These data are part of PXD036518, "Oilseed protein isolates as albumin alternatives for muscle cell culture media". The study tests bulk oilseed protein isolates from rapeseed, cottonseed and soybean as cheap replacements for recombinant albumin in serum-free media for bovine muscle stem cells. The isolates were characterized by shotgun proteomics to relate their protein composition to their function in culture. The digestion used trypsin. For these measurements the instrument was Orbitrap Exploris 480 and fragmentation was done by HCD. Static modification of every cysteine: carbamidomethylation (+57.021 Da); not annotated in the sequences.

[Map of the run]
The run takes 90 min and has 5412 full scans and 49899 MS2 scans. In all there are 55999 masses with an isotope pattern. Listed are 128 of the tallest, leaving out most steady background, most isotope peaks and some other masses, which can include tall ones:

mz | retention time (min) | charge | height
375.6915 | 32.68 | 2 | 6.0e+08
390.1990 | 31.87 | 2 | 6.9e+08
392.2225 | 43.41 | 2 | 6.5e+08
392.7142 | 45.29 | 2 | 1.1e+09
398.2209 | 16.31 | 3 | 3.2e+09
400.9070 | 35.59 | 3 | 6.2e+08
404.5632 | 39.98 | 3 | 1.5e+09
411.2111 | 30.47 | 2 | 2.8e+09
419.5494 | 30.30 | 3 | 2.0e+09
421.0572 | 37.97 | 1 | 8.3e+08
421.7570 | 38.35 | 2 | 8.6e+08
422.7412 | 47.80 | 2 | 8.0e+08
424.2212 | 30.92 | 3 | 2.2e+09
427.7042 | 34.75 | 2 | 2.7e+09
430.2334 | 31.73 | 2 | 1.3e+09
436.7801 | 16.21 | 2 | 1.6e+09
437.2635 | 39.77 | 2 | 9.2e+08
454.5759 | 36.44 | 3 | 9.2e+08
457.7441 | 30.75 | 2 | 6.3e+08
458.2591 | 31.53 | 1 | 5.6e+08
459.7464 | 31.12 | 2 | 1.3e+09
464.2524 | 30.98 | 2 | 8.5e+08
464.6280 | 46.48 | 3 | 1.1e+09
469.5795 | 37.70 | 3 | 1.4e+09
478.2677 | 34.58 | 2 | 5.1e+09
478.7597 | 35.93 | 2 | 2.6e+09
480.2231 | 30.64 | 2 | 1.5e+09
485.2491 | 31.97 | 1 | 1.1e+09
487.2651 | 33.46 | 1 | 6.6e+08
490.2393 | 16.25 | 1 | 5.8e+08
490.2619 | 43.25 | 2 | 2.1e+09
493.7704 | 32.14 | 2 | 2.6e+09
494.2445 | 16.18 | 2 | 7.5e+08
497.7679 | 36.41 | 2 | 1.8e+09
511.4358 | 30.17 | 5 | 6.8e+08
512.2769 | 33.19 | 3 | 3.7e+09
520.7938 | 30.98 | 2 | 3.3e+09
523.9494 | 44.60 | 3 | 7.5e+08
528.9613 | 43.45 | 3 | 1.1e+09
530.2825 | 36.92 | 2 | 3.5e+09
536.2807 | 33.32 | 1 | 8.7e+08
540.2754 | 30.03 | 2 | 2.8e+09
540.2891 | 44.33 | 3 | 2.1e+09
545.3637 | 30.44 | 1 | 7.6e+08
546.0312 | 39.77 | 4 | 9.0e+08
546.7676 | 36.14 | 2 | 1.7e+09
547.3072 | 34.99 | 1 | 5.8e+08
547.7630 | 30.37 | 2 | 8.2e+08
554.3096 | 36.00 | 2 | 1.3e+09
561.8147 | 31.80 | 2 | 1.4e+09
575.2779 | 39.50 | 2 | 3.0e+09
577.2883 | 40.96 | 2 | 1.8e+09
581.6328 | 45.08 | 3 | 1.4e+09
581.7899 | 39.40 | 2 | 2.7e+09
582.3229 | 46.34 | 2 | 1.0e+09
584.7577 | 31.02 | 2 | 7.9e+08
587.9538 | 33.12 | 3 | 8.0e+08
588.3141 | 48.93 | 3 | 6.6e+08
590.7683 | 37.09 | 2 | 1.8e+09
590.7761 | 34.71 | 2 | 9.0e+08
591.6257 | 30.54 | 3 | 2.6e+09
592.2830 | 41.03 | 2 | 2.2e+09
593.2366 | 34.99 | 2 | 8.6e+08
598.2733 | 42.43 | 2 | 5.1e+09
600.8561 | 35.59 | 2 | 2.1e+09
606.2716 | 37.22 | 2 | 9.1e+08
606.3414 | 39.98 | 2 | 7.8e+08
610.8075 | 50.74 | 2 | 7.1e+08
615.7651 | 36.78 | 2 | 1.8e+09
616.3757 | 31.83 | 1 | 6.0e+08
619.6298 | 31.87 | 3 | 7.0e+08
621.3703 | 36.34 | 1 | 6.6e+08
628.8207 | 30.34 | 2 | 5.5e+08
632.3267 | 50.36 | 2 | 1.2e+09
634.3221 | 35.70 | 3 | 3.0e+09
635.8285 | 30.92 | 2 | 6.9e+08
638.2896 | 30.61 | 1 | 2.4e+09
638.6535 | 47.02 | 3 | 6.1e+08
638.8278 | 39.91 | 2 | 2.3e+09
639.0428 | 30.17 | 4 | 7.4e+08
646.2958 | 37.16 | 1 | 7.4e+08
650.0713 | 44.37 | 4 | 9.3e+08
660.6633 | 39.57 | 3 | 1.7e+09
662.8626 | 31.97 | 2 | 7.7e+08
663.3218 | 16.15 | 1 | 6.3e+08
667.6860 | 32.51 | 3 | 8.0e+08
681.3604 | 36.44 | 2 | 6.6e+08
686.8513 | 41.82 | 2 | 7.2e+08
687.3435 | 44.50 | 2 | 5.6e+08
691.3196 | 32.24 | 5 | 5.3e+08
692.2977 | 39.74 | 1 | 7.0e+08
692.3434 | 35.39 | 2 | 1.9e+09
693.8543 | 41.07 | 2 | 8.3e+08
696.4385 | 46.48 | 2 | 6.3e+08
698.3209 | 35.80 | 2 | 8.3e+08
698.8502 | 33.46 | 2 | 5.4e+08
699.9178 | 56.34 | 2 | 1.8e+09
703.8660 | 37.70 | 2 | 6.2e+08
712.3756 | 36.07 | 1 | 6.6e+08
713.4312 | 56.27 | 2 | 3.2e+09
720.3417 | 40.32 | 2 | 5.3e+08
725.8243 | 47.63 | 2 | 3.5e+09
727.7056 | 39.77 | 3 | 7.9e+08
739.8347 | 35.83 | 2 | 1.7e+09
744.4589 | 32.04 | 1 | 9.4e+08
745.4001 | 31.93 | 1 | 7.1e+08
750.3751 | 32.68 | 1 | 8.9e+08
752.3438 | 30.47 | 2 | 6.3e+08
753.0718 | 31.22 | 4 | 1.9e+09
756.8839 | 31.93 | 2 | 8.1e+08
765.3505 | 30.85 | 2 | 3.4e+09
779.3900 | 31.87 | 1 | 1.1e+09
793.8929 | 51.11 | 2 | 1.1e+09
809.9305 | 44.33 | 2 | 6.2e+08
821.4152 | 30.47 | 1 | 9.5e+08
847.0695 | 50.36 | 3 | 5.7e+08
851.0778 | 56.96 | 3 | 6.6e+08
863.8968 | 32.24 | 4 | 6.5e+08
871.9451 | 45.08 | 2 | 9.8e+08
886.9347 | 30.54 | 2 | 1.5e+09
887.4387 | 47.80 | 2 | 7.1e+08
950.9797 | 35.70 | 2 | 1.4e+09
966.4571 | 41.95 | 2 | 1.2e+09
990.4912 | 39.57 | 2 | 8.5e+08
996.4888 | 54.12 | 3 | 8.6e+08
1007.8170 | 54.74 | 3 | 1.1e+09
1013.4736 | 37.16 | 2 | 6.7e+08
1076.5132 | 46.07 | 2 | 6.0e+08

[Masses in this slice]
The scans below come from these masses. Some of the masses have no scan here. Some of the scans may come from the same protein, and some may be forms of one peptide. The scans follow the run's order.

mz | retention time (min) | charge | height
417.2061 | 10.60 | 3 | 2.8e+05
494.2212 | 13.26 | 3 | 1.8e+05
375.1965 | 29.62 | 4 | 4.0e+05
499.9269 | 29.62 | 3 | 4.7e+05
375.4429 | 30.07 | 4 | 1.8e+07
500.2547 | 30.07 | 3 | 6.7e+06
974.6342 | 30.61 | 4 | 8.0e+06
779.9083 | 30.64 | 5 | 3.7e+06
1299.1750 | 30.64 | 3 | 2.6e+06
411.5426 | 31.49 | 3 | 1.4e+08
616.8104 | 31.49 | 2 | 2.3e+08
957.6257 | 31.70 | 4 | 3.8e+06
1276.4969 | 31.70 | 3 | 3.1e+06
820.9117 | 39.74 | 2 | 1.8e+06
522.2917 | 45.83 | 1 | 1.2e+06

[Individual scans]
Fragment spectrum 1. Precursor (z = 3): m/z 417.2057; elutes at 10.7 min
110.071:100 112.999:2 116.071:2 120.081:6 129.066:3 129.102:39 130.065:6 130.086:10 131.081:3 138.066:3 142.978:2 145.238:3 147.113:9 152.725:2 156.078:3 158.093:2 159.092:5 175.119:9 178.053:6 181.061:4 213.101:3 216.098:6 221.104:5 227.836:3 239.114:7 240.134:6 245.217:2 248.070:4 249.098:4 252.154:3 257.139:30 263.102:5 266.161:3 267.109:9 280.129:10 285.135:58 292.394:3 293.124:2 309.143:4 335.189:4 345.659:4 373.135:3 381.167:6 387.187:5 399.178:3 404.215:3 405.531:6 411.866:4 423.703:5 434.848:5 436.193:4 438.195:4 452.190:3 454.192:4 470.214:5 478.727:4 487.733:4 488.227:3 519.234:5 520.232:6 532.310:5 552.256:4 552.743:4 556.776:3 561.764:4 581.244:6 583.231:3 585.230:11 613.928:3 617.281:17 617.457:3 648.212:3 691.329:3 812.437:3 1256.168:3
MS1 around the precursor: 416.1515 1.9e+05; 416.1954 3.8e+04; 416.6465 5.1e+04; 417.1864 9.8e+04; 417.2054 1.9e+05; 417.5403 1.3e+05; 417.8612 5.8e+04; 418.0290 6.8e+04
Fragment ions: 147.113 [y1]; 404.215 [y3]; 532.310 [y4]; 335.189 [y5++]; 556.776 [y8++]; 267.109 [b2]; 581.244 [b4]; 423.703 [b6++]; 487.733 [b7++]; 552.256 [b8++]; 129.102 [y1-H2O]; 130.086 [y1-NH3]; 387.187 [y3-NH3]; 249.098 [b2-H2O]; 478.727 [b7-H2O++]; 239.114 [a2]; 110.071 [imm H]; 159.092 [imm W]
Candidate peptides:
* HEWQHKQEK (prob. 95%)
Protein: Beta-conglycinin alpha' subunit (CG-1, P11827)

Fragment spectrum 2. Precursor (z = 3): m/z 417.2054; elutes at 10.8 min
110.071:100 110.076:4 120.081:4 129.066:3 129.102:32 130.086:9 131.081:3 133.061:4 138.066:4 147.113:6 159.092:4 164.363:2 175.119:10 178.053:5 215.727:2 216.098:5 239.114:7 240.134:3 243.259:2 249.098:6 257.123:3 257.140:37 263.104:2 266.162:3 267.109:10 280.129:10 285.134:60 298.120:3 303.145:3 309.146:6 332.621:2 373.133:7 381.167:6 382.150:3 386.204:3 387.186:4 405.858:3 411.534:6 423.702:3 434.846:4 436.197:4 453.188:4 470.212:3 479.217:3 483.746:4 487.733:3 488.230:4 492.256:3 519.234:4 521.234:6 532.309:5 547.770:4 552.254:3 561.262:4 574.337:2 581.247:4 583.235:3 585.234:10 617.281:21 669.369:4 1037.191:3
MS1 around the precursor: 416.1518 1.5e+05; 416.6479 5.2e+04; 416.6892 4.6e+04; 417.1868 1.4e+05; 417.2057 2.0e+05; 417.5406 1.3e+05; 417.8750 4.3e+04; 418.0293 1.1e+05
The same precursor as scan 1 and at about the same time. Recurring here: scan 1's b2, b4, b6++, b7++, b8++, y1 and y4.
Fragment ions: 147.113 [y1]; 532.309 [y4]; 669.369 [y5]; 492.256 [y7++]; 267.109 [b2]; 453.188 [b3]; 581.247 [b4]; 423.702 [b6++]; 487.733 [b7++]; 552.254 [b8++]; 129.102 [y1-H2O]; 130.086 [y1-NH3]; 386.204 [y3-H2O]; 387.186 [y3-NH3]; 483.746 [y7-NH3++]; 547.770 [y8-H2O++]; 249.098 [b2-H2O]; 479.217 [b7-NH3++]; 239.114 [a2]; 411.534 [precursor-NH3+++]; 110.071 [imm H]; 159.092 [imm W]
Candidate peptides:
* HEWQHKQEK (prob. 95%)
Protein: Beta-conglycinin alpha' subunit (CG-1, P11827)

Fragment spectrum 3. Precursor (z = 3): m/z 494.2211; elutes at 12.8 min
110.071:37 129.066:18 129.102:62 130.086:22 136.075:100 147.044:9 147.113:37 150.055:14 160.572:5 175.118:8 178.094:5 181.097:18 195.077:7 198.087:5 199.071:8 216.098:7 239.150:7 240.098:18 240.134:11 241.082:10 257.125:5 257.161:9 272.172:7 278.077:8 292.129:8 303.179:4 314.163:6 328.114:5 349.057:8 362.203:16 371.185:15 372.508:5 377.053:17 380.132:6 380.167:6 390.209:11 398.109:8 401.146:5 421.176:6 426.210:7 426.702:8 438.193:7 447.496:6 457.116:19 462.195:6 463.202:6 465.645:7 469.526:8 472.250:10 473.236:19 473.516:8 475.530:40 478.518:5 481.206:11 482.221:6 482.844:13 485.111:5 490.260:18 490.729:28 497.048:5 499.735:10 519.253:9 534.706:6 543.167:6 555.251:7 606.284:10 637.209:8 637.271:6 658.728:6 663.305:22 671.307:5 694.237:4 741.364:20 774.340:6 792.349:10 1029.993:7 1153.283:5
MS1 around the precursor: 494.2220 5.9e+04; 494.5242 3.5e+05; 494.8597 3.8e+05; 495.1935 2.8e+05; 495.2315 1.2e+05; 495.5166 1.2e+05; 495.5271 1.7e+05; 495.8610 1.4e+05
Fragment ions: 175.118 [y1]; 303.179 [y2]; 390.209 [y3]; 519.253 [y4]; 606.284 [y5]; 663.305 [y6]; 792.349 [y7]; 473.236 [b4]; 438.193 [b8++]; 774.340 [y7-H2O]; 240.134 [b2-H2O]
Candidate peptides:
* KESQESEGSESQR (prob. 90%)
Protein: Beta-conglycinin alpha' subunit (CG-1, P11827)

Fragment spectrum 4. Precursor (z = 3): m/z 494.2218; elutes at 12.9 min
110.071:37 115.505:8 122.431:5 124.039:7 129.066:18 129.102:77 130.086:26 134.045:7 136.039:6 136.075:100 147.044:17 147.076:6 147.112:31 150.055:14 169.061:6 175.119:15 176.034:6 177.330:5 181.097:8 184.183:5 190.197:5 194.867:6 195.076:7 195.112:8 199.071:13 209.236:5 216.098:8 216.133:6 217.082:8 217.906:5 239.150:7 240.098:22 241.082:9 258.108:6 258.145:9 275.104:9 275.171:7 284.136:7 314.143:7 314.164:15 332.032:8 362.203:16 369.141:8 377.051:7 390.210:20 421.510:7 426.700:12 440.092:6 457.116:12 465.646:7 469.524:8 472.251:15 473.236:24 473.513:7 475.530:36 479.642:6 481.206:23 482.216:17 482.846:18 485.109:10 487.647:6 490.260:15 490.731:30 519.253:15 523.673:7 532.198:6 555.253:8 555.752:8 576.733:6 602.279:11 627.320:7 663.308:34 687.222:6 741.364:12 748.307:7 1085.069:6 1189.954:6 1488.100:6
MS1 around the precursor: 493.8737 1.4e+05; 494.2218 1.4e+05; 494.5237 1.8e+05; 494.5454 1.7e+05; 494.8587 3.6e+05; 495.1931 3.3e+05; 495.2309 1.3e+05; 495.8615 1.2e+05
Same precursor as scan 3 and at about the same time. The peaks in common include scan 3's b4, y1, y3, y4 and y6.
Fragment ions: 175.119 [y1]; 390.210 [y3]; 519.253 [y4]; 663.308 [y6]; 258.145 [b2]; 473.236 [b4]; 602.279 [b5]
Candidate peptides:
* KESQESEGSESQR (prob. 90%)
Protein: Beta-conglycinin alpha' subunit (CG-1, P11827)

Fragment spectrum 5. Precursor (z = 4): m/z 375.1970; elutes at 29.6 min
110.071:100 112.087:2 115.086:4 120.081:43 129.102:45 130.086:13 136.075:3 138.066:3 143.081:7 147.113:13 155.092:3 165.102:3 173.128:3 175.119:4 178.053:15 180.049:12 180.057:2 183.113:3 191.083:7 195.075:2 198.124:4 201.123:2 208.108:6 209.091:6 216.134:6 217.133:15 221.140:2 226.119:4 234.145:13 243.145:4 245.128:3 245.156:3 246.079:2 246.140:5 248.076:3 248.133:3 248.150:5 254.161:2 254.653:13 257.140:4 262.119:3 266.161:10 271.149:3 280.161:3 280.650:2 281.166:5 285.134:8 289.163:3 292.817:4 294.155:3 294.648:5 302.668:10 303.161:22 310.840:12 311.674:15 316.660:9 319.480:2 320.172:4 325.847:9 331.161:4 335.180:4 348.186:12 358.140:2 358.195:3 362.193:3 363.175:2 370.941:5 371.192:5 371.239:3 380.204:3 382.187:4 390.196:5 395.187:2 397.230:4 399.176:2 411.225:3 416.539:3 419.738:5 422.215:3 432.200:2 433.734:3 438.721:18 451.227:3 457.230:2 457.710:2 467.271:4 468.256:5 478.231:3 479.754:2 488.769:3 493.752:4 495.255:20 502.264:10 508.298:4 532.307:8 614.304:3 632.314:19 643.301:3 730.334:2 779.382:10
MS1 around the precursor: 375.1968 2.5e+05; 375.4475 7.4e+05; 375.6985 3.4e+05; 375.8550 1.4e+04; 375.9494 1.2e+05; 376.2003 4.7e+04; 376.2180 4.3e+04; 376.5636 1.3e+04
Fragment ions: 147.113 [y1]; 234.145 [y2]; 348.186 [y3]; 495.255 [y4]; 248.133 [y4++]; 632.314 [y5]; 316.660 [y5++]; 779.382 [y6]; 390.196 [y6++]; 438.721 [y7++]; 292.817 [y7+++]; 266.161 [b2]; 380.204 [b3]; 508.298 [b4]; 254.653 [b4++]; 311.674 [b5++]; 433.734 [b7++]; 502.264 [b8++]; 335.180 [b8+++]; 422.215 [b10+++]; 451.227 [b11+++]; 129.102 [y1-H2O]; 130.086 [y1-NH3]; 216.134 [y2-H2O]; 331.161 [y3-NH3]; 478.231 [y4-NH3]; 614.304 [y5-H2O]; 248.150 [b2-H2O]; 362.193 [b3-H2O]; 363.175 [b3-NH3]; 246.140 [b4-NH3++]; 302.668 [b5-H2O++]; 303.161 [b5-NH3++]; 493.752 [b8-NH3++]; 370.941 [precursor-NH3++++]; 217.133 [PF-CO internal]; 243.145 [KN internal]; 245.128 [PF internal]; 257.140 [FH-CO internal]; 262.119 [FN internal]; 285.134 [FH internal]; 371.239 [KNK internal]; 382.187 [PFH internal]; 399.176 [HFN internal]; 432.200 [FHF internal]; 643.301 [PFHFN internal]; 730.334 [PFHFNS internal]; 110.071 [imm H]; 120.081 [imm F]; 371.192 [precursor-NH3++++ 13C]
Candidate peptides:
* HKNKNPFHFNSK (prob. 99%)
Protein: Beta-conglycinin alpha' subunit (CG-1, P11827)

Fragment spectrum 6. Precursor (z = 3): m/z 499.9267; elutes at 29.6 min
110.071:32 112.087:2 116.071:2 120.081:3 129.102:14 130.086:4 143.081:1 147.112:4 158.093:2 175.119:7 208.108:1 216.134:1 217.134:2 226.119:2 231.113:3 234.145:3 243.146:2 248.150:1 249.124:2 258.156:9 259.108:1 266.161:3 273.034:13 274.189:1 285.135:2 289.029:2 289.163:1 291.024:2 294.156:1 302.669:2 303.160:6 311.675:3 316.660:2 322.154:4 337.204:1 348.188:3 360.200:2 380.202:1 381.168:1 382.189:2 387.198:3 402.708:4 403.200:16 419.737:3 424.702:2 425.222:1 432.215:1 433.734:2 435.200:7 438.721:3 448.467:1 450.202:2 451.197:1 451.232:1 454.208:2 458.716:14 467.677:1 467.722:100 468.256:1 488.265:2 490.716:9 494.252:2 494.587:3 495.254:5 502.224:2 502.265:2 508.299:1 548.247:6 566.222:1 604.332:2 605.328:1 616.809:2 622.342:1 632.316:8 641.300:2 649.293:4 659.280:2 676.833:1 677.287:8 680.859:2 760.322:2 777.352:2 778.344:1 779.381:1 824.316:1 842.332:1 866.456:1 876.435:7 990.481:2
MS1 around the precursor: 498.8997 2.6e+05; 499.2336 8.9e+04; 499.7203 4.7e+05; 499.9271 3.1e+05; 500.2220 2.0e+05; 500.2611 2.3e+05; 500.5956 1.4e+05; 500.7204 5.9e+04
Same neutral mass as scan 5, at another charge and at about the same time. Shared peaks include scan 5's y1, y2, y3, y4, y5, y5++, y6 and y7++.
Fragment ions: 147.112 [y1]; 234.145 [y2]; 348.188 [y3]; 495.254 [y4]; 632.316 [y5]; 316.660 [y5++]; 779.381 [y6]; 876.435 [y7]; 438.721 [y7++]; 990.481 [y8]; 616.809 [y10++]; 680.859 [y11++]; 266.161 [b2]; 380.202 [b3]; 508.299 [b4]; 622.342 [b5]; 311.675 [b5++]; 360.200 [b6++]; 866.456 [b7]; 433.734 [b7++]; 502.265 [b8++]; 129.102 [y1-H2O]; 130.086 [y1-NH3]; 216.134 [y2-H2O]; 248.150 [b2-H2O]; 604.332 [b5-H2O]; 302.669 [b5-H2O++]; 303.160 [b5-NH3++]; 425.222 [b7-NH3++]; 494.252 [precursor-NH3+++]; 382.189 [PFH internal]; 110.071 [imm H]; 120.081 [imm F]; 494.587 [precursor-NH3+++ 13C]
Candidate peptides:
* HKNKNPFHFNSK (prob. 99%)
Protein: Beta-conglycinin alpha' subunit (CG-1, P11827)

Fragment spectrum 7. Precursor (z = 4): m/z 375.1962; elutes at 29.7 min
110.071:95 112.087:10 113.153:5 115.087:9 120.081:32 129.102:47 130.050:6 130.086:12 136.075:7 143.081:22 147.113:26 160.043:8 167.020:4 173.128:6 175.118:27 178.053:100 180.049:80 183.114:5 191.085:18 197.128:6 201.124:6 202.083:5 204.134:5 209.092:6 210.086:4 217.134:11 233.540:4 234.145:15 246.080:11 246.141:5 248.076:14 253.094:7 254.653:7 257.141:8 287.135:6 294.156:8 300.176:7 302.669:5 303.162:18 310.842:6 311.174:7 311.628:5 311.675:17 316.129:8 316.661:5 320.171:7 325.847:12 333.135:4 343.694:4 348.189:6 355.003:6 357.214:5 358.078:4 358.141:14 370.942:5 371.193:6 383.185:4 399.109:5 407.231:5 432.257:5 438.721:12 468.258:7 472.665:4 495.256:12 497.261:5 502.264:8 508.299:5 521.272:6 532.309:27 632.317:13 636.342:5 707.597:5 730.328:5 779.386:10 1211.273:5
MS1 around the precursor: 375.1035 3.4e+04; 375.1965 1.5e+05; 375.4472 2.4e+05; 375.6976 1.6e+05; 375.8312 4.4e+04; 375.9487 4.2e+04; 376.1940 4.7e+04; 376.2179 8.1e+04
The same neutral mass as scan 6, at another charge and at about the same time. Recurring here: that scan's y1, y2, y3, y4, y5, y5++, y6 and y7++.
Fragment ions: 147.113 [y1]; 234.145 [y2]; 348.189 [y3]; 495.256 [y4]; 632.317 [y5]; 316.661 [y5++]; 779.386 [y6]; 438.721 [y7++]; 508.299 [b4]; 254.653 [b4++]; 311.675 [b5++]; 502.264 [b8++]; 129.102 [y1-H2O]; 130.086 [y1-NH3]; 246.141 [b4-NH3++]; 302.669 [b5-H2O++]; 303.162 [b5-NH3++]; 370.942 [precursor-NH3++++]; 730.328 [PFHFNS internal]; 110.071 [imm H]; 120.081 [imm F]; 371.193 [precursor-NH3++++ 13C]
Candidate peptides:
* HKNKNPFHFNSK (prob. 99%)
Protein: Beta-conglycinin alpha' subunit (CG-1, P11827)

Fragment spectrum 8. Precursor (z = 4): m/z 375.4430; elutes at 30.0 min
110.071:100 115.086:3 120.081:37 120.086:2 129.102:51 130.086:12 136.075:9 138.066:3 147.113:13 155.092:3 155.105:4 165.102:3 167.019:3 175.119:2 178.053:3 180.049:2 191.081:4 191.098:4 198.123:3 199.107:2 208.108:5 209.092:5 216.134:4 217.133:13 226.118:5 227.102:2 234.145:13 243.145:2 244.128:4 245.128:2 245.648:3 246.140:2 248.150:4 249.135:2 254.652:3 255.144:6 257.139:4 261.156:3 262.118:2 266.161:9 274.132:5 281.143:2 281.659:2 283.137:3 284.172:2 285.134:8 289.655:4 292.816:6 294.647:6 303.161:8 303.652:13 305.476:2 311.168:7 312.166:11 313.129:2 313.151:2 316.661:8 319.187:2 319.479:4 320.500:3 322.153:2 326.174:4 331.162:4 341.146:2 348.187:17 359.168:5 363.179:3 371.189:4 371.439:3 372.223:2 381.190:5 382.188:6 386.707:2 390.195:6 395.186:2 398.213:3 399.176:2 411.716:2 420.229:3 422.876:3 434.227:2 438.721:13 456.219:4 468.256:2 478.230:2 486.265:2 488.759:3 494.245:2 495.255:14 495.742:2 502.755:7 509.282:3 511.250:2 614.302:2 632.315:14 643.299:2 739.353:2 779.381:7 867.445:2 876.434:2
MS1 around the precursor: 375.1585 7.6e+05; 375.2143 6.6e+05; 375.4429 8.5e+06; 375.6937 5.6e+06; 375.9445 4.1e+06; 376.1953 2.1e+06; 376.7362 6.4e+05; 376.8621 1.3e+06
Relative to scan 5, the neutral mass is about 0.98 Da heavier. The peaks in common include that scan's y3, y4, y5, y5++, y6, y6++, y7++ and y7+++. Shifted by that mass, divided by the ion's charge: that scan's b3 to 381.190, b4 to 509.282, b4++ to 255.144, b5++ to 312.166, b7++ to 434.227.
Fragment ions: 147.113 [y1]; 234.145 [y2]; 348.187 [y3]; 495.255 [y4]; 632.315 [y5]; 316.661 [y5++]; 779.381 [y6]; 390.195 [y6++]; 876.434 [y7]; 438.721 [y7++]; 292.816 [y7+++]; 495.742 [y8++]; 266.161 [b2]; 381.190 [b3]; 191.098 [b3++]; 509.282 [b4]; 255.144 [b4++]; 312.166 [b5++]; 867.445 [b7]; 434.227 [b7++]; 502.755 [b8++]; 129.102 [y1-H2O]; 130.086 [y1-NH3]; 216.134 [y2-H2O]; 331.162 [y3-NH3]; 478.230 [y4-NH3]; 614.302 [y5-H2O]; 248.150 [b2-H2O]; 249.135 [b2-NH3]; 363.179 [b3-H2O]; 246.140 [b4-H2O++]; 303.161 [b5-H2O++]; 303.652 [b5-NH3++]; 494.245 [b8-NH3++]; 371.189 [precursor-NH3++++]; 217.133 [PF-CO internal]; 243.145 [KN internal]; 244.128 [KN(deam) internal]; 245.128 [PF internal]; 257.139 [FH-CO internal]; 262.118 [FN internal]; 285.134 [FH internal]; 372.223 [KN(deam)K internal]; 382.188 [PFH internal]; 399.176 [HFN internal]; 486.265 [KN(deam)KN internal]; 643.299 [PFHFN internal]; 110.071 [imm H]; 120.081 [imm F]; 371.439 [precursor-NH3++++ 13C]
Candidate peptides:
* HKN(deam)KNPFHFNSK (prob. 99%)
Protein: Beta-conglycinin alpha' subunit (CG-1, P11827)

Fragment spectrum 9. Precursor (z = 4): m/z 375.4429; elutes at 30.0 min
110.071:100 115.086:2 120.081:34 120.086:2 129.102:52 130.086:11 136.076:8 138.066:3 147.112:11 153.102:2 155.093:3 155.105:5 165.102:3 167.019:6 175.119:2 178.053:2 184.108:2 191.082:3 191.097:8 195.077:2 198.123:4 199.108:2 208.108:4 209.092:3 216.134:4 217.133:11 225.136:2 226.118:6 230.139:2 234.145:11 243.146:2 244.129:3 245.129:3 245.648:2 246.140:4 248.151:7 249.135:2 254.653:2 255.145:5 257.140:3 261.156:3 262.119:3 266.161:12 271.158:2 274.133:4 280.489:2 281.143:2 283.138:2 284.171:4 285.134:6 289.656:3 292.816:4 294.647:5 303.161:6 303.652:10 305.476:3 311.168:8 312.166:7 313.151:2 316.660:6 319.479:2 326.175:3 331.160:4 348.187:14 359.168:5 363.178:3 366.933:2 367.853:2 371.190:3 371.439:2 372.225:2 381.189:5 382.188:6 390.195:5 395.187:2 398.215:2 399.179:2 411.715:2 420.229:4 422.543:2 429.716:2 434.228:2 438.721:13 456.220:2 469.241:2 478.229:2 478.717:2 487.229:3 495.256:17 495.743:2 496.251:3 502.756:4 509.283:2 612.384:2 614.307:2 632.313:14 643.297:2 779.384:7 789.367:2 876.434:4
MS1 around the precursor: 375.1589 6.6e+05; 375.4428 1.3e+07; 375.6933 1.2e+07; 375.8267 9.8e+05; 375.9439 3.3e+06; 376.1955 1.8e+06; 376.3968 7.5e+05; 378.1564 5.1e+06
The same precursor as scan 8 and at about the same time. Shared peaks include scan 8's y5, y5++, y6, y6++, y7, y7++, y7+++ and y8++.
Fragment ions: 147.112 [y1]; 234.145 [y2]; 348.187 [y3]; 495.256 [y4]; 632.313 [y5]; 316.660 [y5++]; 779.384 [y6]; 390.195 [y6++]; 876.434 [y7]; 438.721 [y7++]; 292.816 [y7+++]; 495.743 [y8++]; 266.161 [b2]; 381.189 [b3]; 191.097 [b3++]; 509.283 [b4]; 255.145 [b4++]; 312.166 [b5++]; 434.228 [b7++]; 502.756 [b8++]; 422.543 [b10+++]; 129.102 [y1-H2O]; 130.086 [y1-NH3]; 216.134 [y2-H2O]; 331.160 [y3-NH3]; 478.229 [y4-NH3]; 614.307 [y5-H2O]; 429.716 [y7-H2O++]; 487.229 [y8-NH3++]; 248.151 [b2-H2O]; 249.135 [b2-NH3]; 363.178 [b3-H2O]; 246.140 [b4-H2O++]; 303.161 [b5-H2O++]; 303.652 [b5-NH3++]; 371.190 [precursor-NH3++++]; 217.133 [PF-CO internal]; 243.146 [KN internal]; 244.129 [KN(deam) internal]; 245.129 [PF internal]; 257.140 [FH-CO internal]; 262.119 [FN internal]; 285.134 [FH internal]; 372.225 [KN(deam)K internal]; 382.188 [PFH internal]; 399.179 [HFN internal]; 643.297 [PFHFN internal]; 110.071 [imm H]; 120.081 [imm F]; 371.439 [precursor-NH3++++ 13C]
Candidate peptides:
* HKN(deam)KNPFHFNSK (prob. 99%)
Protein: Beta-conglycinin alpha' subunit (CG-1, P11827)

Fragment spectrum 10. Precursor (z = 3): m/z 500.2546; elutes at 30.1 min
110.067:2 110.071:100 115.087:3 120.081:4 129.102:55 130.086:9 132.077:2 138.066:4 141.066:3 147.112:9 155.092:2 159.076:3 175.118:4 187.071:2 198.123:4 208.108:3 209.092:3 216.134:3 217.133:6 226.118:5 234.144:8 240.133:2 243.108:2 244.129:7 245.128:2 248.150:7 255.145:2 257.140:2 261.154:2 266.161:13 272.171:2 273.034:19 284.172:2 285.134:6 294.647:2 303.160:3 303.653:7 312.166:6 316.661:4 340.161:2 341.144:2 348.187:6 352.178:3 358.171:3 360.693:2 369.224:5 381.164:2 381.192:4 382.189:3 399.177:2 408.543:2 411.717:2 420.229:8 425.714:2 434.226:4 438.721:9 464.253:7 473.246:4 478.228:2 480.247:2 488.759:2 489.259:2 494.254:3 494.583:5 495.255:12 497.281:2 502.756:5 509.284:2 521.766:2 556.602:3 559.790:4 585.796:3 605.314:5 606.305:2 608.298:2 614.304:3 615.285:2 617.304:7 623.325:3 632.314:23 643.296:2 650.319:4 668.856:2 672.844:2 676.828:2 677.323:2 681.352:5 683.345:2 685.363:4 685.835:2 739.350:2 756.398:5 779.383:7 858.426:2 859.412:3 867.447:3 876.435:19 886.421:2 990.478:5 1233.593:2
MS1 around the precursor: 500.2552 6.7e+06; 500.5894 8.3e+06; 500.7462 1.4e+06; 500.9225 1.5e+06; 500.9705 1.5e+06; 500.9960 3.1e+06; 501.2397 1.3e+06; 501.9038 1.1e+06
Same neutral mass as scan 9, in a different charge state and at about the same time. Shared peaks include that scan's y2, y3, y4, y5, y5++, y6, y7 and y7++.
Fragment ions: 147.112 [y1]; 234.144 [y2]; 348.187 [y3]; 495.255 [y4]; 632.314 [y5]; 316.661 [y5++]; 779.383 [y6]; 876.435 [y7]; 438.721 [y7++]; 990.478 [y8]; 559.790 [y9++]; 1233.593 [y10]; 617.304 [y10++]; 681.352 [y11++]; 266.161 [b2]; 381.192 [b3]; 509.284 [b4]; 255.145 [b4++]; 623.325 [b5]; 312.166 [b5++]; 360.693 [b6++]; 867.447 [b7]; 434.226 [b7++]; 502.756 [b8++]; 676.828 [b11++]; 129.102 [y1-H2O]; 130.086 [y1-NH3]; 216.134 [y2-H2O]; 478.228 [y4-NH3]; 614.304 [y5-H2O]; 615.285 [y5-NH3]; 858.426 [y7-H2O]; 859.412 [y7-NH3]; 608.298 [y10-H2O++]; 672.844 [y11-NH3++]; 248.150 [b2-H2O]; 605.314 [b5-H2O]; 303.160 [b5-H2O++]; 303.653 [b5-NH3++]; 352.178 [b6-NH3++]; 425.714 [b7-NH3++]; 494.254 [precursor-H2O+++]; 494.583 [precursor-NH3+++]; 217.133 [PF-CO internal]; 244.129 [KN(deam) internal]; 245.128 [PF internal]; 257.140 [FH-CO internal]; 285.134 [FH internal]; 358.171 [N(deam)KN internal]; 382.189 [PFH internal]; 399.177 [HFN internal]; 643.296 [PFHFN internal]; 110.071 [imm H]; 120.081 [imm F]
Candidate peptides:
* HKN(deam)KNPFHFNSK (prob. 99%)
Protein: Beta-conglycinin alpha' subunit (CG-1, P11827)

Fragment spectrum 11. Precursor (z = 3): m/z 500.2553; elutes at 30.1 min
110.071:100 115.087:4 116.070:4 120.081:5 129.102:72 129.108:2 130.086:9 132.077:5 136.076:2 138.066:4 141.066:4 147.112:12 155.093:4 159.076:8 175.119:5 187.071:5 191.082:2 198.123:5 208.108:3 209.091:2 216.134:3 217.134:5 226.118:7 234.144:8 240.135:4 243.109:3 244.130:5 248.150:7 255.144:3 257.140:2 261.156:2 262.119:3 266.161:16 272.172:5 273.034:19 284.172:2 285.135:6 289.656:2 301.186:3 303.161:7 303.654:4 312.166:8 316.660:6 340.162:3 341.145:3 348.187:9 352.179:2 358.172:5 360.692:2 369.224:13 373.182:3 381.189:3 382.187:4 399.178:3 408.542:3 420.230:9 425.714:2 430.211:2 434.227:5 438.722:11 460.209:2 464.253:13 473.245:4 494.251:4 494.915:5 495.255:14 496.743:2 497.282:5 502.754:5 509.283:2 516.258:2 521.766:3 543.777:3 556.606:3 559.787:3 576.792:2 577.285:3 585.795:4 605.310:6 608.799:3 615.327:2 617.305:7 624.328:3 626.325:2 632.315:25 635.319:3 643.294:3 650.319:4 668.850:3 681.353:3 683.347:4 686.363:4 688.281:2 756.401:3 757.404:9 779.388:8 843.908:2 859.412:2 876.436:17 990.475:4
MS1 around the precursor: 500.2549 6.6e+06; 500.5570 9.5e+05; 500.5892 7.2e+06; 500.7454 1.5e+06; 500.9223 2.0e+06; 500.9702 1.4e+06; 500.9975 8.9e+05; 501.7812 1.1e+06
The same neutral mass as scan 8, at another charge and at about the same time. Shared peaks include that scan's y2, y3, y4, y5, y5++, y6, y7 and y7++.
Fragment ions: 147.112 [y1]; 234.144 [y2]; 348.187 [y3]; 495.255 [y4]; 632.315 [y5]; 316.660 [y5++]; 779.388 [y6]; 876.436 [y7]; 438.722 [y7++]; 990.475 [y8]; 559.787 [y9++]; 617.305 [y10++]; 681.353 [y11++]; 266.161 [b2]; 381.189 [b3]; 509.283 [b4]; 255.144 [b4++]; 312.166 [b5++]; 360.692 [b6++]; 434.227 [b7++]; 502.754 [b8++]; 129.102 [y1-H2O]; 130.086 [y1-NH3]; 216.134 [y2-H2O]; 859.412 [y7-NH3]; 430.211 [y7-NH3++]; 248.150 [b2-H2O]; 605.310 [b5-H2O]; 303.161 [b5-H2O++]; 303.654 [b5-NH3++]; 352.179 [b6-NH3++]; 425.714 [b7-NH3++]; 494.251 [precursor-H2O+++]; 244.130 [KN(deam) internal]; 257.140 [FH-CO internal]; 262.119 [FN internal]; 285.135 [FH internal]; 358.172 [N(deam)KN internal]; 382.187 [PFH internal]; 399.178 [HFN internal]; 643.294 [PFHFN internal]; 110.071 [imm H]; 120.081 [imm F]
Candidate peptides:
* HKN(deam)KNPFHFNSK (prob. 99%)
Protein: Beta-conglycinin alpha' subunit (CG-1, P11827)

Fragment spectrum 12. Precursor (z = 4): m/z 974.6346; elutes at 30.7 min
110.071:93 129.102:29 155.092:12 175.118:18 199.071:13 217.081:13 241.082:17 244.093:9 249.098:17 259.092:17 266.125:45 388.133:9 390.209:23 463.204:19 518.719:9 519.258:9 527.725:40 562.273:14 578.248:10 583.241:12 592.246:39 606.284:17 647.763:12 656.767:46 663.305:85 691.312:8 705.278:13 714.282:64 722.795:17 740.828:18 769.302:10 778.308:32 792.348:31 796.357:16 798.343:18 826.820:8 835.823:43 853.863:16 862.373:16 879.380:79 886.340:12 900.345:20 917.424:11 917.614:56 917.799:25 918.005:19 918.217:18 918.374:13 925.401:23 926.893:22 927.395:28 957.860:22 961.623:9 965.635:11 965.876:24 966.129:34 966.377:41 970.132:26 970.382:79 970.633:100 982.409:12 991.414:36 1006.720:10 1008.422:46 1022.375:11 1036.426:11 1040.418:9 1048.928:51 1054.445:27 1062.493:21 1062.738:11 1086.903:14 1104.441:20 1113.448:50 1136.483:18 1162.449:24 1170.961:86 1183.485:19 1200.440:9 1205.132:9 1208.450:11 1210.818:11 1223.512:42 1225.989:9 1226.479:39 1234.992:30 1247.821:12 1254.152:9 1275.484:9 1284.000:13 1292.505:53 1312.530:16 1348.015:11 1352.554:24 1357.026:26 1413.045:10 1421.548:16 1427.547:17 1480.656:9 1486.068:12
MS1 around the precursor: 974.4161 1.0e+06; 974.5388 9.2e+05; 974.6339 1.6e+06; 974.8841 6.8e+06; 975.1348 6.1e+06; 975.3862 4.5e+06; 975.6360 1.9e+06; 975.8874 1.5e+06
Relative to scan 4, the neutral mass is about 2414.87 Da heavier. Shared peaks include scan 4's y1, y3 and y6.
Fragment ions: 175.118 [y1]; 390.209 [y3]; 606.284 [y5]; 663.305 [y6]; 792.348 [y7]; 879.380 [y8]; 1008.422 [y9]; 1136.483 [y10]; 1223.512 [y11]; 1352.554 [y12]; 1480.656 [y13]; 740.828 [y13++]; 798.343 [y14++]; 862.373 [y15++]; 926.893 [y16++]; 991.414 [y17++]; 1048.928 [y18++]; 1113.448 [y19++]; 1170.961 [y20++]; 1234.992 [y21++]; 1292.505 [y22++]; 1357.026 [y23++]; 1421.548 [y24++]; 1486.068 [y25++]; 266.125 [b2]; 796.357 [b7]; 925.401 [b8]; 463.204 [b8++]; 1054.445 [b9]; 527.725 [b9++]; 1183.485 [b10]; 592.246 [b10++]; 1312.530 [b11]; 656.767 [b11++]; 1427.547 [b12]; 714.282 [b12++]; 778.308 [b13++]; 835.823 [b14++]; 900.345 [b15++]; 957.860 [b16++]; 1022.375 [b17++]; 1086.903 [b18++]; 1208.450 [b20++]; 853.863 [y15-NH3++]; 918.374 [y16-NH3++]; 982.409 [y17-H2O++]; 1040.418 [y18-NH3++]; 1104.441 [y19-H2O++]; 1162.449 [y20-NH3++]; 1225.989 [y21-H2O++]; 1226.479 [y21-NH3++]; 1284.000 [y22-NH3++]; 1348.015 [y23-H2O++]; 1413.045 [y24-NH3++]; 249.098 [b2-NH3]; 562.273 [b5-H2O]; 1036.426 [b9-H2O]; 518.719 [b9-H2O++]; 583.241 [b10-H2O++]; 647.763 [b11-H2O++]; 705.278 [b12-H2O++]; 769.302 [b13-H2O++]; 826.820 [b14-H2O++]; 970.132 [precursor-H2O++++]; 970.382 [precursor-NH3++++]; 199.071 [ES-H2O internal]; 217.081 [ES internal]; 241.082 [EE-H2O internal]; 244.093 [DQ internal]; 259.092 [EE internal]; 388.133 [EEE internal]; 110.071 [imm H]; 927.395 [y16++ 13C]; 970.633 [precursor-NH3++++ 13C]
Candidate peptides:
* HQGKESEEEEEDQDEDEEQDKESQESEGSESQR (prob. 99%)
Protein: Beta-conglycinin alpha' subunit (CG-1, P11827)

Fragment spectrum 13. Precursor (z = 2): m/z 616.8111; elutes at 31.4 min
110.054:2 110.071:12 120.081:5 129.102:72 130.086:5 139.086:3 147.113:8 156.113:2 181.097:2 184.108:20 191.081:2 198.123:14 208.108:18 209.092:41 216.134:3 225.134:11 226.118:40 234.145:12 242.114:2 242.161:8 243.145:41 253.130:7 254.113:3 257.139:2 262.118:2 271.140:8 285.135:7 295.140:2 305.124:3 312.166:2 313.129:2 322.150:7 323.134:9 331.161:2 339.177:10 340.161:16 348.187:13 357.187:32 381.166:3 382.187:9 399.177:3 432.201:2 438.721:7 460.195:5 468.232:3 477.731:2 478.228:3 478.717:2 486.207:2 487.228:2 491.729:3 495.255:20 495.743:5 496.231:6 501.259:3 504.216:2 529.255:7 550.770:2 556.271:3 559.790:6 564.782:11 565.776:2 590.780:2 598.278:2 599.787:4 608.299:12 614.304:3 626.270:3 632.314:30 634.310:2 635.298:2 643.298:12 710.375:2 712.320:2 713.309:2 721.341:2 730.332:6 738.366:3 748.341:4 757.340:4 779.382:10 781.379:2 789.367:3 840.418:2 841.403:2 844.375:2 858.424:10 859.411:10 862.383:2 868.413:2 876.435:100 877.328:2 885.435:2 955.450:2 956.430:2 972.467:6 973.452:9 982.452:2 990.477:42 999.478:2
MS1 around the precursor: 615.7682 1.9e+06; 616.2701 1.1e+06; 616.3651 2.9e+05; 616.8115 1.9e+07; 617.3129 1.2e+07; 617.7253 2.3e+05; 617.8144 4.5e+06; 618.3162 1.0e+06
Against scan 7, the neutral mass is about 265.15 Da lighter. The peaks in common include scan 7's y1, y2, y3, y4, y5, y6 and y7++. Shifted by that mass: that scan's b4 to 243.145 (b2 here).
Fragment ions: 147.113 [y1]; 234.145 [y2]; 348.187 [y3]; 495.255 [y4]; 632.314 [y5]; 779.382 [y6]; 876.435 [y7]; 438.721 [y7++]; 990.477 [y8]; 495.743 [y8++]; 559.790 [y9++]; 243.145 [b2]; 357.187 [b3]; 738.366 [b6]; 885.435 [b7]; 999.478 [b8]; 129.102 [y1-H2O]; 130.086 [y1-NH3]; 216.134 [y2-H2O]; 331.161 [y3-NH3]; 478.228 [y4-NH3]; 614.304 [y5-H2O]; 858.424 [y7-H2O]; 859.411 [y7-NH3]; 972.467 [y8-H2O]; 973.452 [y8-NH3]; 487.228 [y8-NH3++]; 225.134 [b2-H2O]; 226.118 [b2-NH3]; 339.177 [b3-H2O]; 340.161 [b3-NH3]; 721.341 [b6-NH3]; 868.413 [b7-NH3]; 982.452 [b8-NH3]; 491.729 [b8-NH3++]; 710.375 [a6]; 608.299 [precursor-NH3++]; 257.139 [FH-CO internal]; 262.118 [FN internal]; 285.135 [FH internal]; 382.187 [PFH internal]; 399.177 [HFN internal]; 432.201 [FHF internal]; 486.207 [HFNS internal]; 496.231 [NPFH internal]; 529.255 [PFHF internal]; 643.298 [PFHFN internal]; 730.332 [PFHFNS internal]; 110.071 [imm H]; 120.081 [imm F]
Candidate peptides:
* NKNPFHFNSK (prob. 99%)
Protein: Beta-conglycinin alpha' subunit (CG-1, P11827)

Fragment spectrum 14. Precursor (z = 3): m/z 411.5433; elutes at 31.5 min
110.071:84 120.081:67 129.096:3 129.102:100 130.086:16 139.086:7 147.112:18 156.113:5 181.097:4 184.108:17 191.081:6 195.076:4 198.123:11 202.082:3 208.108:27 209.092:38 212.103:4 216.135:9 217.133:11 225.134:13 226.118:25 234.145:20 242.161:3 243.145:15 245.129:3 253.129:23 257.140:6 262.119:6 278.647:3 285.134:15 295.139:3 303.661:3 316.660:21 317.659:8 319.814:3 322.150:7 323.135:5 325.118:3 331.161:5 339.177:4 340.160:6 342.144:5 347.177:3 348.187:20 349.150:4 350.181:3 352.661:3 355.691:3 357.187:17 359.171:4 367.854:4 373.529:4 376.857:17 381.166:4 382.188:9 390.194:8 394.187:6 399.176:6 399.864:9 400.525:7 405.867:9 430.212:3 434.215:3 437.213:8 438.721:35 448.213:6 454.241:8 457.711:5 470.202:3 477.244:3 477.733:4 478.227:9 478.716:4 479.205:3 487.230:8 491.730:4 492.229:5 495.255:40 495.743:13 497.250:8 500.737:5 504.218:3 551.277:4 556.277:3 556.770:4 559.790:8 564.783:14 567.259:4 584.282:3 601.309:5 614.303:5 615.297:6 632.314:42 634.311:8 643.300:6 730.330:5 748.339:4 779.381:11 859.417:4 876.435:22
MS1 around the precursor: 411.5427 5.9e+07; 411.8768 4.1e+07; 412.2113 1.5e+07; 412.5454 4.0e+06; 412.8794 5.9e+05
The same neutral mass as scan 13, in a different charge state and at about the same time. Shared peaks include scan 13's y3, y4, y5, y6, y7, y7++, y8++ and y9++.
Fragment ions: 147.112 [y1]; 234.145 [y2]; 348.187 [y3]; 495.255 [y4]; 632.314 [y5]; 316.660 [y5++]; 779.381 [y6]; 390.194 [y6++]; 876.435 [y7]; 438.721 [y7++]; 495.743 [y8++]; 559.790 [y9++]; 373.529 [y9+++]; 243.145 [b2]; 357.187 [b3]; 454.241 [b4]; 601.309 [b5]; 129.102 [y1-H2O]; 130.086 [y1-NH3]; 216.135 [y2-H2O]; 331.161 [y3-NH3]; 477.244 [y4-H2O]; 478.227 [y4-NH3]; 614.303 [y5-H2O]; 430.212 [y7-NH3++]; 487.230 [y8-NH3++]; 551.277 [y9-NH3++]; 225.134 [b2-H2O]; 226.118 [b2-NH3]; 339.177 [b3-H2O]; 340.160 [b3-NH3]; 437.213 [b4-NH3]; 584.282 [b5-NH3]; 434.215 [b7-H2O++]; 491.730 [b8-NH3++]; 405.867 [precursor-NH3+++]; 184.108 [NP-CO internal]; 202.082 [NS internal]; 212.103 [NP internal]; 217.133 [PF-CO internal]; 245.129 [PF internal]; 257.140 [FH-CO internal]; 262.119 [FN internal]; 285.134 [FH internal]; 349.150 [FNS internal]; 359.171 [NPF internal]; 382.188 [PFH internal]; 399.176 [HFN internal]; 643.300 [PFHFN internal]; 730.330 [PFHFNS internal]; 110.071 [imm H]; 120.081 [imm F]; 492.229 [b8-NH3++ 13C]
Candidate peptides:
* NKNPFHFNSK (prob. 99%)
Protein: Beta-conglycinin alpha' subunit (CG-1, P11827)

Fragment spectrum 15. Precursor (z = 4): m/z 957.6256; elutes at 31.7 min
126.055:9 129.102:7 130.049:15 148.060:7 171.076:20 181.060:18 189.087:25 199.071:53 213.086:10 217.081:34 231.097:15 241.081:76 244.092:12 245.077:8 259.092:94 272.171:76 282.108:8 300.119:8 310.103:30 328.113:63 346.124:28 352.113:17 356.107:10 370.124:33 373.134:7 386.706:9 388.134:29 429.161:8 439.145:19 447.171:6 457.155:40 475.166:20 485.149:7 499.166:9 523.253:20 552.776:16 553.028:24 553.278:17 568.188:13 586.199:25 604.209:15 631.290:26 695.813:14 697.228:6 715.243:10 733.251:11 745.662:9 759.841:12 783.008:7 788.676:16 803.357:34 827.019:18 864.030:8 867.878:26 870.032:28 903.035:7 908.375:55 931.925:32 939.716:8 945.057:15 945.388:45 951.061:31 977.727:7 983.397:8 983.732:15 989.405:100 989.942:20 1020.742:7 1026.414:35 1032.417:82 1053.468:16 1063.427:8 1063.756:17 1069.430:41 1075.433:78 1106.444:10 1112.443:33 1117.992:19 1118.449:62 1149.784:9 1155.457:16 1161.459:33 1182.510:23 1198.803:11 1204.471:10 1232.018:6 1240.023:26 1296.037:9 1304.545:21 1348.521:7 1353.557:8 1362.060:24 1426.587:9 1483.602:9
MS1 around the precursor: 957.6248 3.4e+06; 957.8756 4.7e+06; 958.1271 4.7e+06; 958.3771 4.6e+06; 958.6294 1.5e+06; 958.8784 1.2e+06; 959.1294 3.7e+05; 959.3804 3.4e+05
Fragment ions: 272.171 [y2]; 386.706 [y6++]; 523.253 [y9++]; 631.290 [y11++]; 695.813 [y12++]; 759.841 [y13++]; 803.357 [y14++]; 867.878 [y15++]; 931.925 [y16++]; 1053.468 [y18++]; 1117.992 [y19++]; 745.662 [y19+++]; 1182.510 [y20++]; 788.676 [y20+++]; 1240.023 [y21++]; 827.019 [y21+++]; 1304.545 [y22++]; 870.032 [y22+++]; 1362.060 [y23++]; 908.375 [y23+++]; 951.061 [y24+++]; 1483.602 [y25++]; 989.405 [y25+++]; 1032.417 [y26+++]; 1075.433 [y27+++]; 1118.449 [y28+++]; 1161.459 [y29+++]; 1204.471 [y30+++]; 217.081 [b2]; 346.124 [b3]; 475.166 [b4]; 604.209 [b5]; 733.251 [b6]; 1296.037 [y22-NH3++]; 1353.557 [y23-NH3++]; 199.071 [b2-H2O]; 328.113 [b3-H2O]; 457.155 [b4-H2O]; 586.199 [b5-H2O]; 715.243 [b6-H2O]; 189.087 [a2]; 447.171 [a4]; 231.097 [EE-CO internal]; 241.081 [EE-H2O internal]; 244.092 [DQ internal]; 245.077 [ED internal]; 259.092 [EE internal]; 370.124 [EEE-H2O internal]; 373.134 [EDQ internal]; 388.134 [EEE internal]
Candidate peptides:
* ESEEEEEDQDEDEEQDKESQESEGSESQREPR (prob. 99%)
Protein: Beta-conglycinin alpha' subunit (CG-1, P11827)

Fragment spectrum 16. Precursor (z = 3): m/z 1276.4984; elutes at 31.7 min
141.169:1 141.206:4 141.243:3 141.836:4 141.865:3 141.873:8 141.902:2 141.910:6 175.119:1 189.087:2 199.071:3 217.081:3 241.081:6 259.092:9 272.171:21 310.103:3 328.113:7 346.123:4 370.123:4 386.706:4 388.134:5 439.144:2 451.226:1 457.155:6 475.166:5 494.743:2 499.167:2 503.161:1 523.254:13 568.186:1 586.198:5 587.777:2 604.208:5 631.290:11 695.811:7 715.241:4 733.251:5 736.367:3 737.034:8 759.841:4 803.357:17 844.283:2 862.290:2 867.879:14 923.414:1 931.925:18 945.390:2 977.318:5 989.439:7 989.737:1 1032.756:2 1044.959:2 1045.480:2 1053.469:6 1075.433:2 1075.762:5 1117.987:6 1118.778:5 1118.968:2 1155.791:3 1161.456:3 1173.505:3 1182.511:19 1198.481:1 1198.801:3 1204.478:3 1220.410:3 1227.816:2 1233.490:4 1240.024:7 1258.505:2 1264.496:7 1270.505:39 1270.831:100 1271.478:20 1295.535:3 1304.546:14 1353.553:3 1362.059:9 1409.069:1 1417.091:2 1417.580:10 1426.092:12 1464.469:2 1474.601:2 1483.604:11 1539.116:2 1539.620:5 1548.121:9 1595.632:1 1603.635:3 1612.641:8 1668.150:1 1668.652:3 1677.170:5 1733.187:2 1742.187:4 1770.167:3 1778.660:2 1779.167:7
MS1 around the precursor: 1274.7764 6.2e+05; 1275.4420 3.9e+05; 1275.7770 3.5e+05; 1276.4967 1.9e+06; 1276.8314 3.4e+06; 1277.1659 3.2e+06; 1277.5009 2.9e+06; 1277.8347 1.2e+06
The same neutral mass as scan 15, at another charge and at about the same time. Shared peaks include scan 15's y19++, y20++, y21++, y22++, y23++, y25++, y29+++ and y30+++.
Fragment ions: 175.119 [y1]; 272.171 [y2]; 386.706 [y6++]; 451.226 [y7++]; 494.743 [y8++]; 523.254 [y9++]; 587.777 [y10++]; 631.290 [y11++]; 695.811 [y12++]; 759.841 [y13++]; 803.357 [y14++]; 867.879 [y15++]; 931.925 [y16++]; 989.439 [y17++]; 1053.469 [y18++]; 1117.987 [y19++]; 1182.511 [y20++]; 1240.024 [y21++]; 1304.546 [y22++]; 1362.059 [y23++]; 1426.092 [y24++]; 1483.604 [y25++]; 1548.121 [y26++]; 1612.641 [y27++]; 1677.170 [y28++]; 1161.456 [y29+++]; 1204.478 [y30+++]; 1233.490 [y31+++]; 217.081 [b2]; 346.123 [b3]; 475.166 [b4]; 604.208 [b5]; 733.251 [b6]; 862.290 [b7]; 977.318 [b8]; 1220.410 [b10]; 1464.469 [b12]; 1778.660 [b30++]; 923.414 [y16-NH3++]; 1044.959 [y18-NH3++]; 1173.505 [y20-H2O++]; 1295.535 [y22-H2O++]; 1353.553 [y23-NH3++]; 1417.091 [y24-H2O++]; 1417.580 [y24-NH3++]; 1474.601 [y25-H2O++]; 1539.116 [y26-H2O++]; 1539.620 [y26-NH3++]; 1603.635 [y27-H2O++]; 1668.150 [y28-H2O++]; 1668.652 [y28-NH3++]; 1733.187 [y29-NH3++]; 199.071 [b2-H2O]; 328.113 [b3-H2O]; 457.155 [b4-H2O]; 586.198 [b5-H2O]; 715.241 [b6-H2O]; 844.283 [b7-H2O]; 189.087 [a2]; 1270.505 [precursor-H2O+++]; 1270.831 [precursor-NH3+++]; 241.081 [EE-H2O internal]; 259.092 [EE internal]; 370.123 [EEE-H2O internal]; 388.134 [EEE internal]; 503.161 [EEED internal]; 1779.167 [b30++ 13C]
Candidate peptides:
* ESEEEEEDQDEDEEQDKESQESEGSESQREPR (prob. 99%)
Protein: Beta-conglycinin alpha' subunit (CG-1, P11827)

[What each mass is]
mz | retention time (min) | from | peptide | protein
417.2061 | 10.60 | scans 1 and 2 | HEWQHKQEK | CG-1
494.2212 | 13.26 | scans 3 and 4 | KESQESEGSESQR | CG-1
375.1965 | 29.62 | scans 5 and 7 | HKNKNPFHFNSK | CG-1
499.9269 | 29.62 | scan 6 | HKNKNPFHFNSK | CG-1
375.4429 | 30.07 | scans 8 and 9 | HKN(deam)KNPFHFNSK | CG-1
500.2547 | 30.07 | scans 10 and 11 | HKN(deam)KNPFHFNSK | CG-1
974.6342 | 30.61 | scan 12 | HQGKESEEEEEDQDEDEEQDKESQESEGSESQR | CG-1
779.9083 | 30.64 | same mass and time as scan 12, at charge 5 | HQGKESEEEEEDQDEDEEQDKESQESEGSESQR | CG-1
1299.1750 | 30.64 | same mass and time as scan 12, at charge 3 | HQGKESEEEEEDQDEDEEQDKESQESEGSESQR | CG-1
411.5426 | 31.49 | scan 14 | NKNPFHFNSK | CG-1
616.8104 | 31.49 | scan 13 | NKNPFHFNSK | CG-1
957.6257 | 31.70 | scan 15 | ESEEEEEDQDEDEEQDKESQESEGSESQREPR | CG-1
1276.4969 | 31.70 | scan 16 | ESEEEEEDQDEDEEQDKESQESEGSESQREPR | CG-1
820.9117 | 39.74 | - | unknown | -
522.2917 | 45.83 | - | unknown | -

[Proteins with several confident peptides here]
- Scans 1, 2, 3, 4, 5, 6, 7, 8, 9, 10, 11, 12, 13, 14, 15 and 16: 6 peptides of Beta-conglycinin alpha' subunit (CG-1, P11827). These scans cover residues 160-204 and 206-217 of its 621 residues.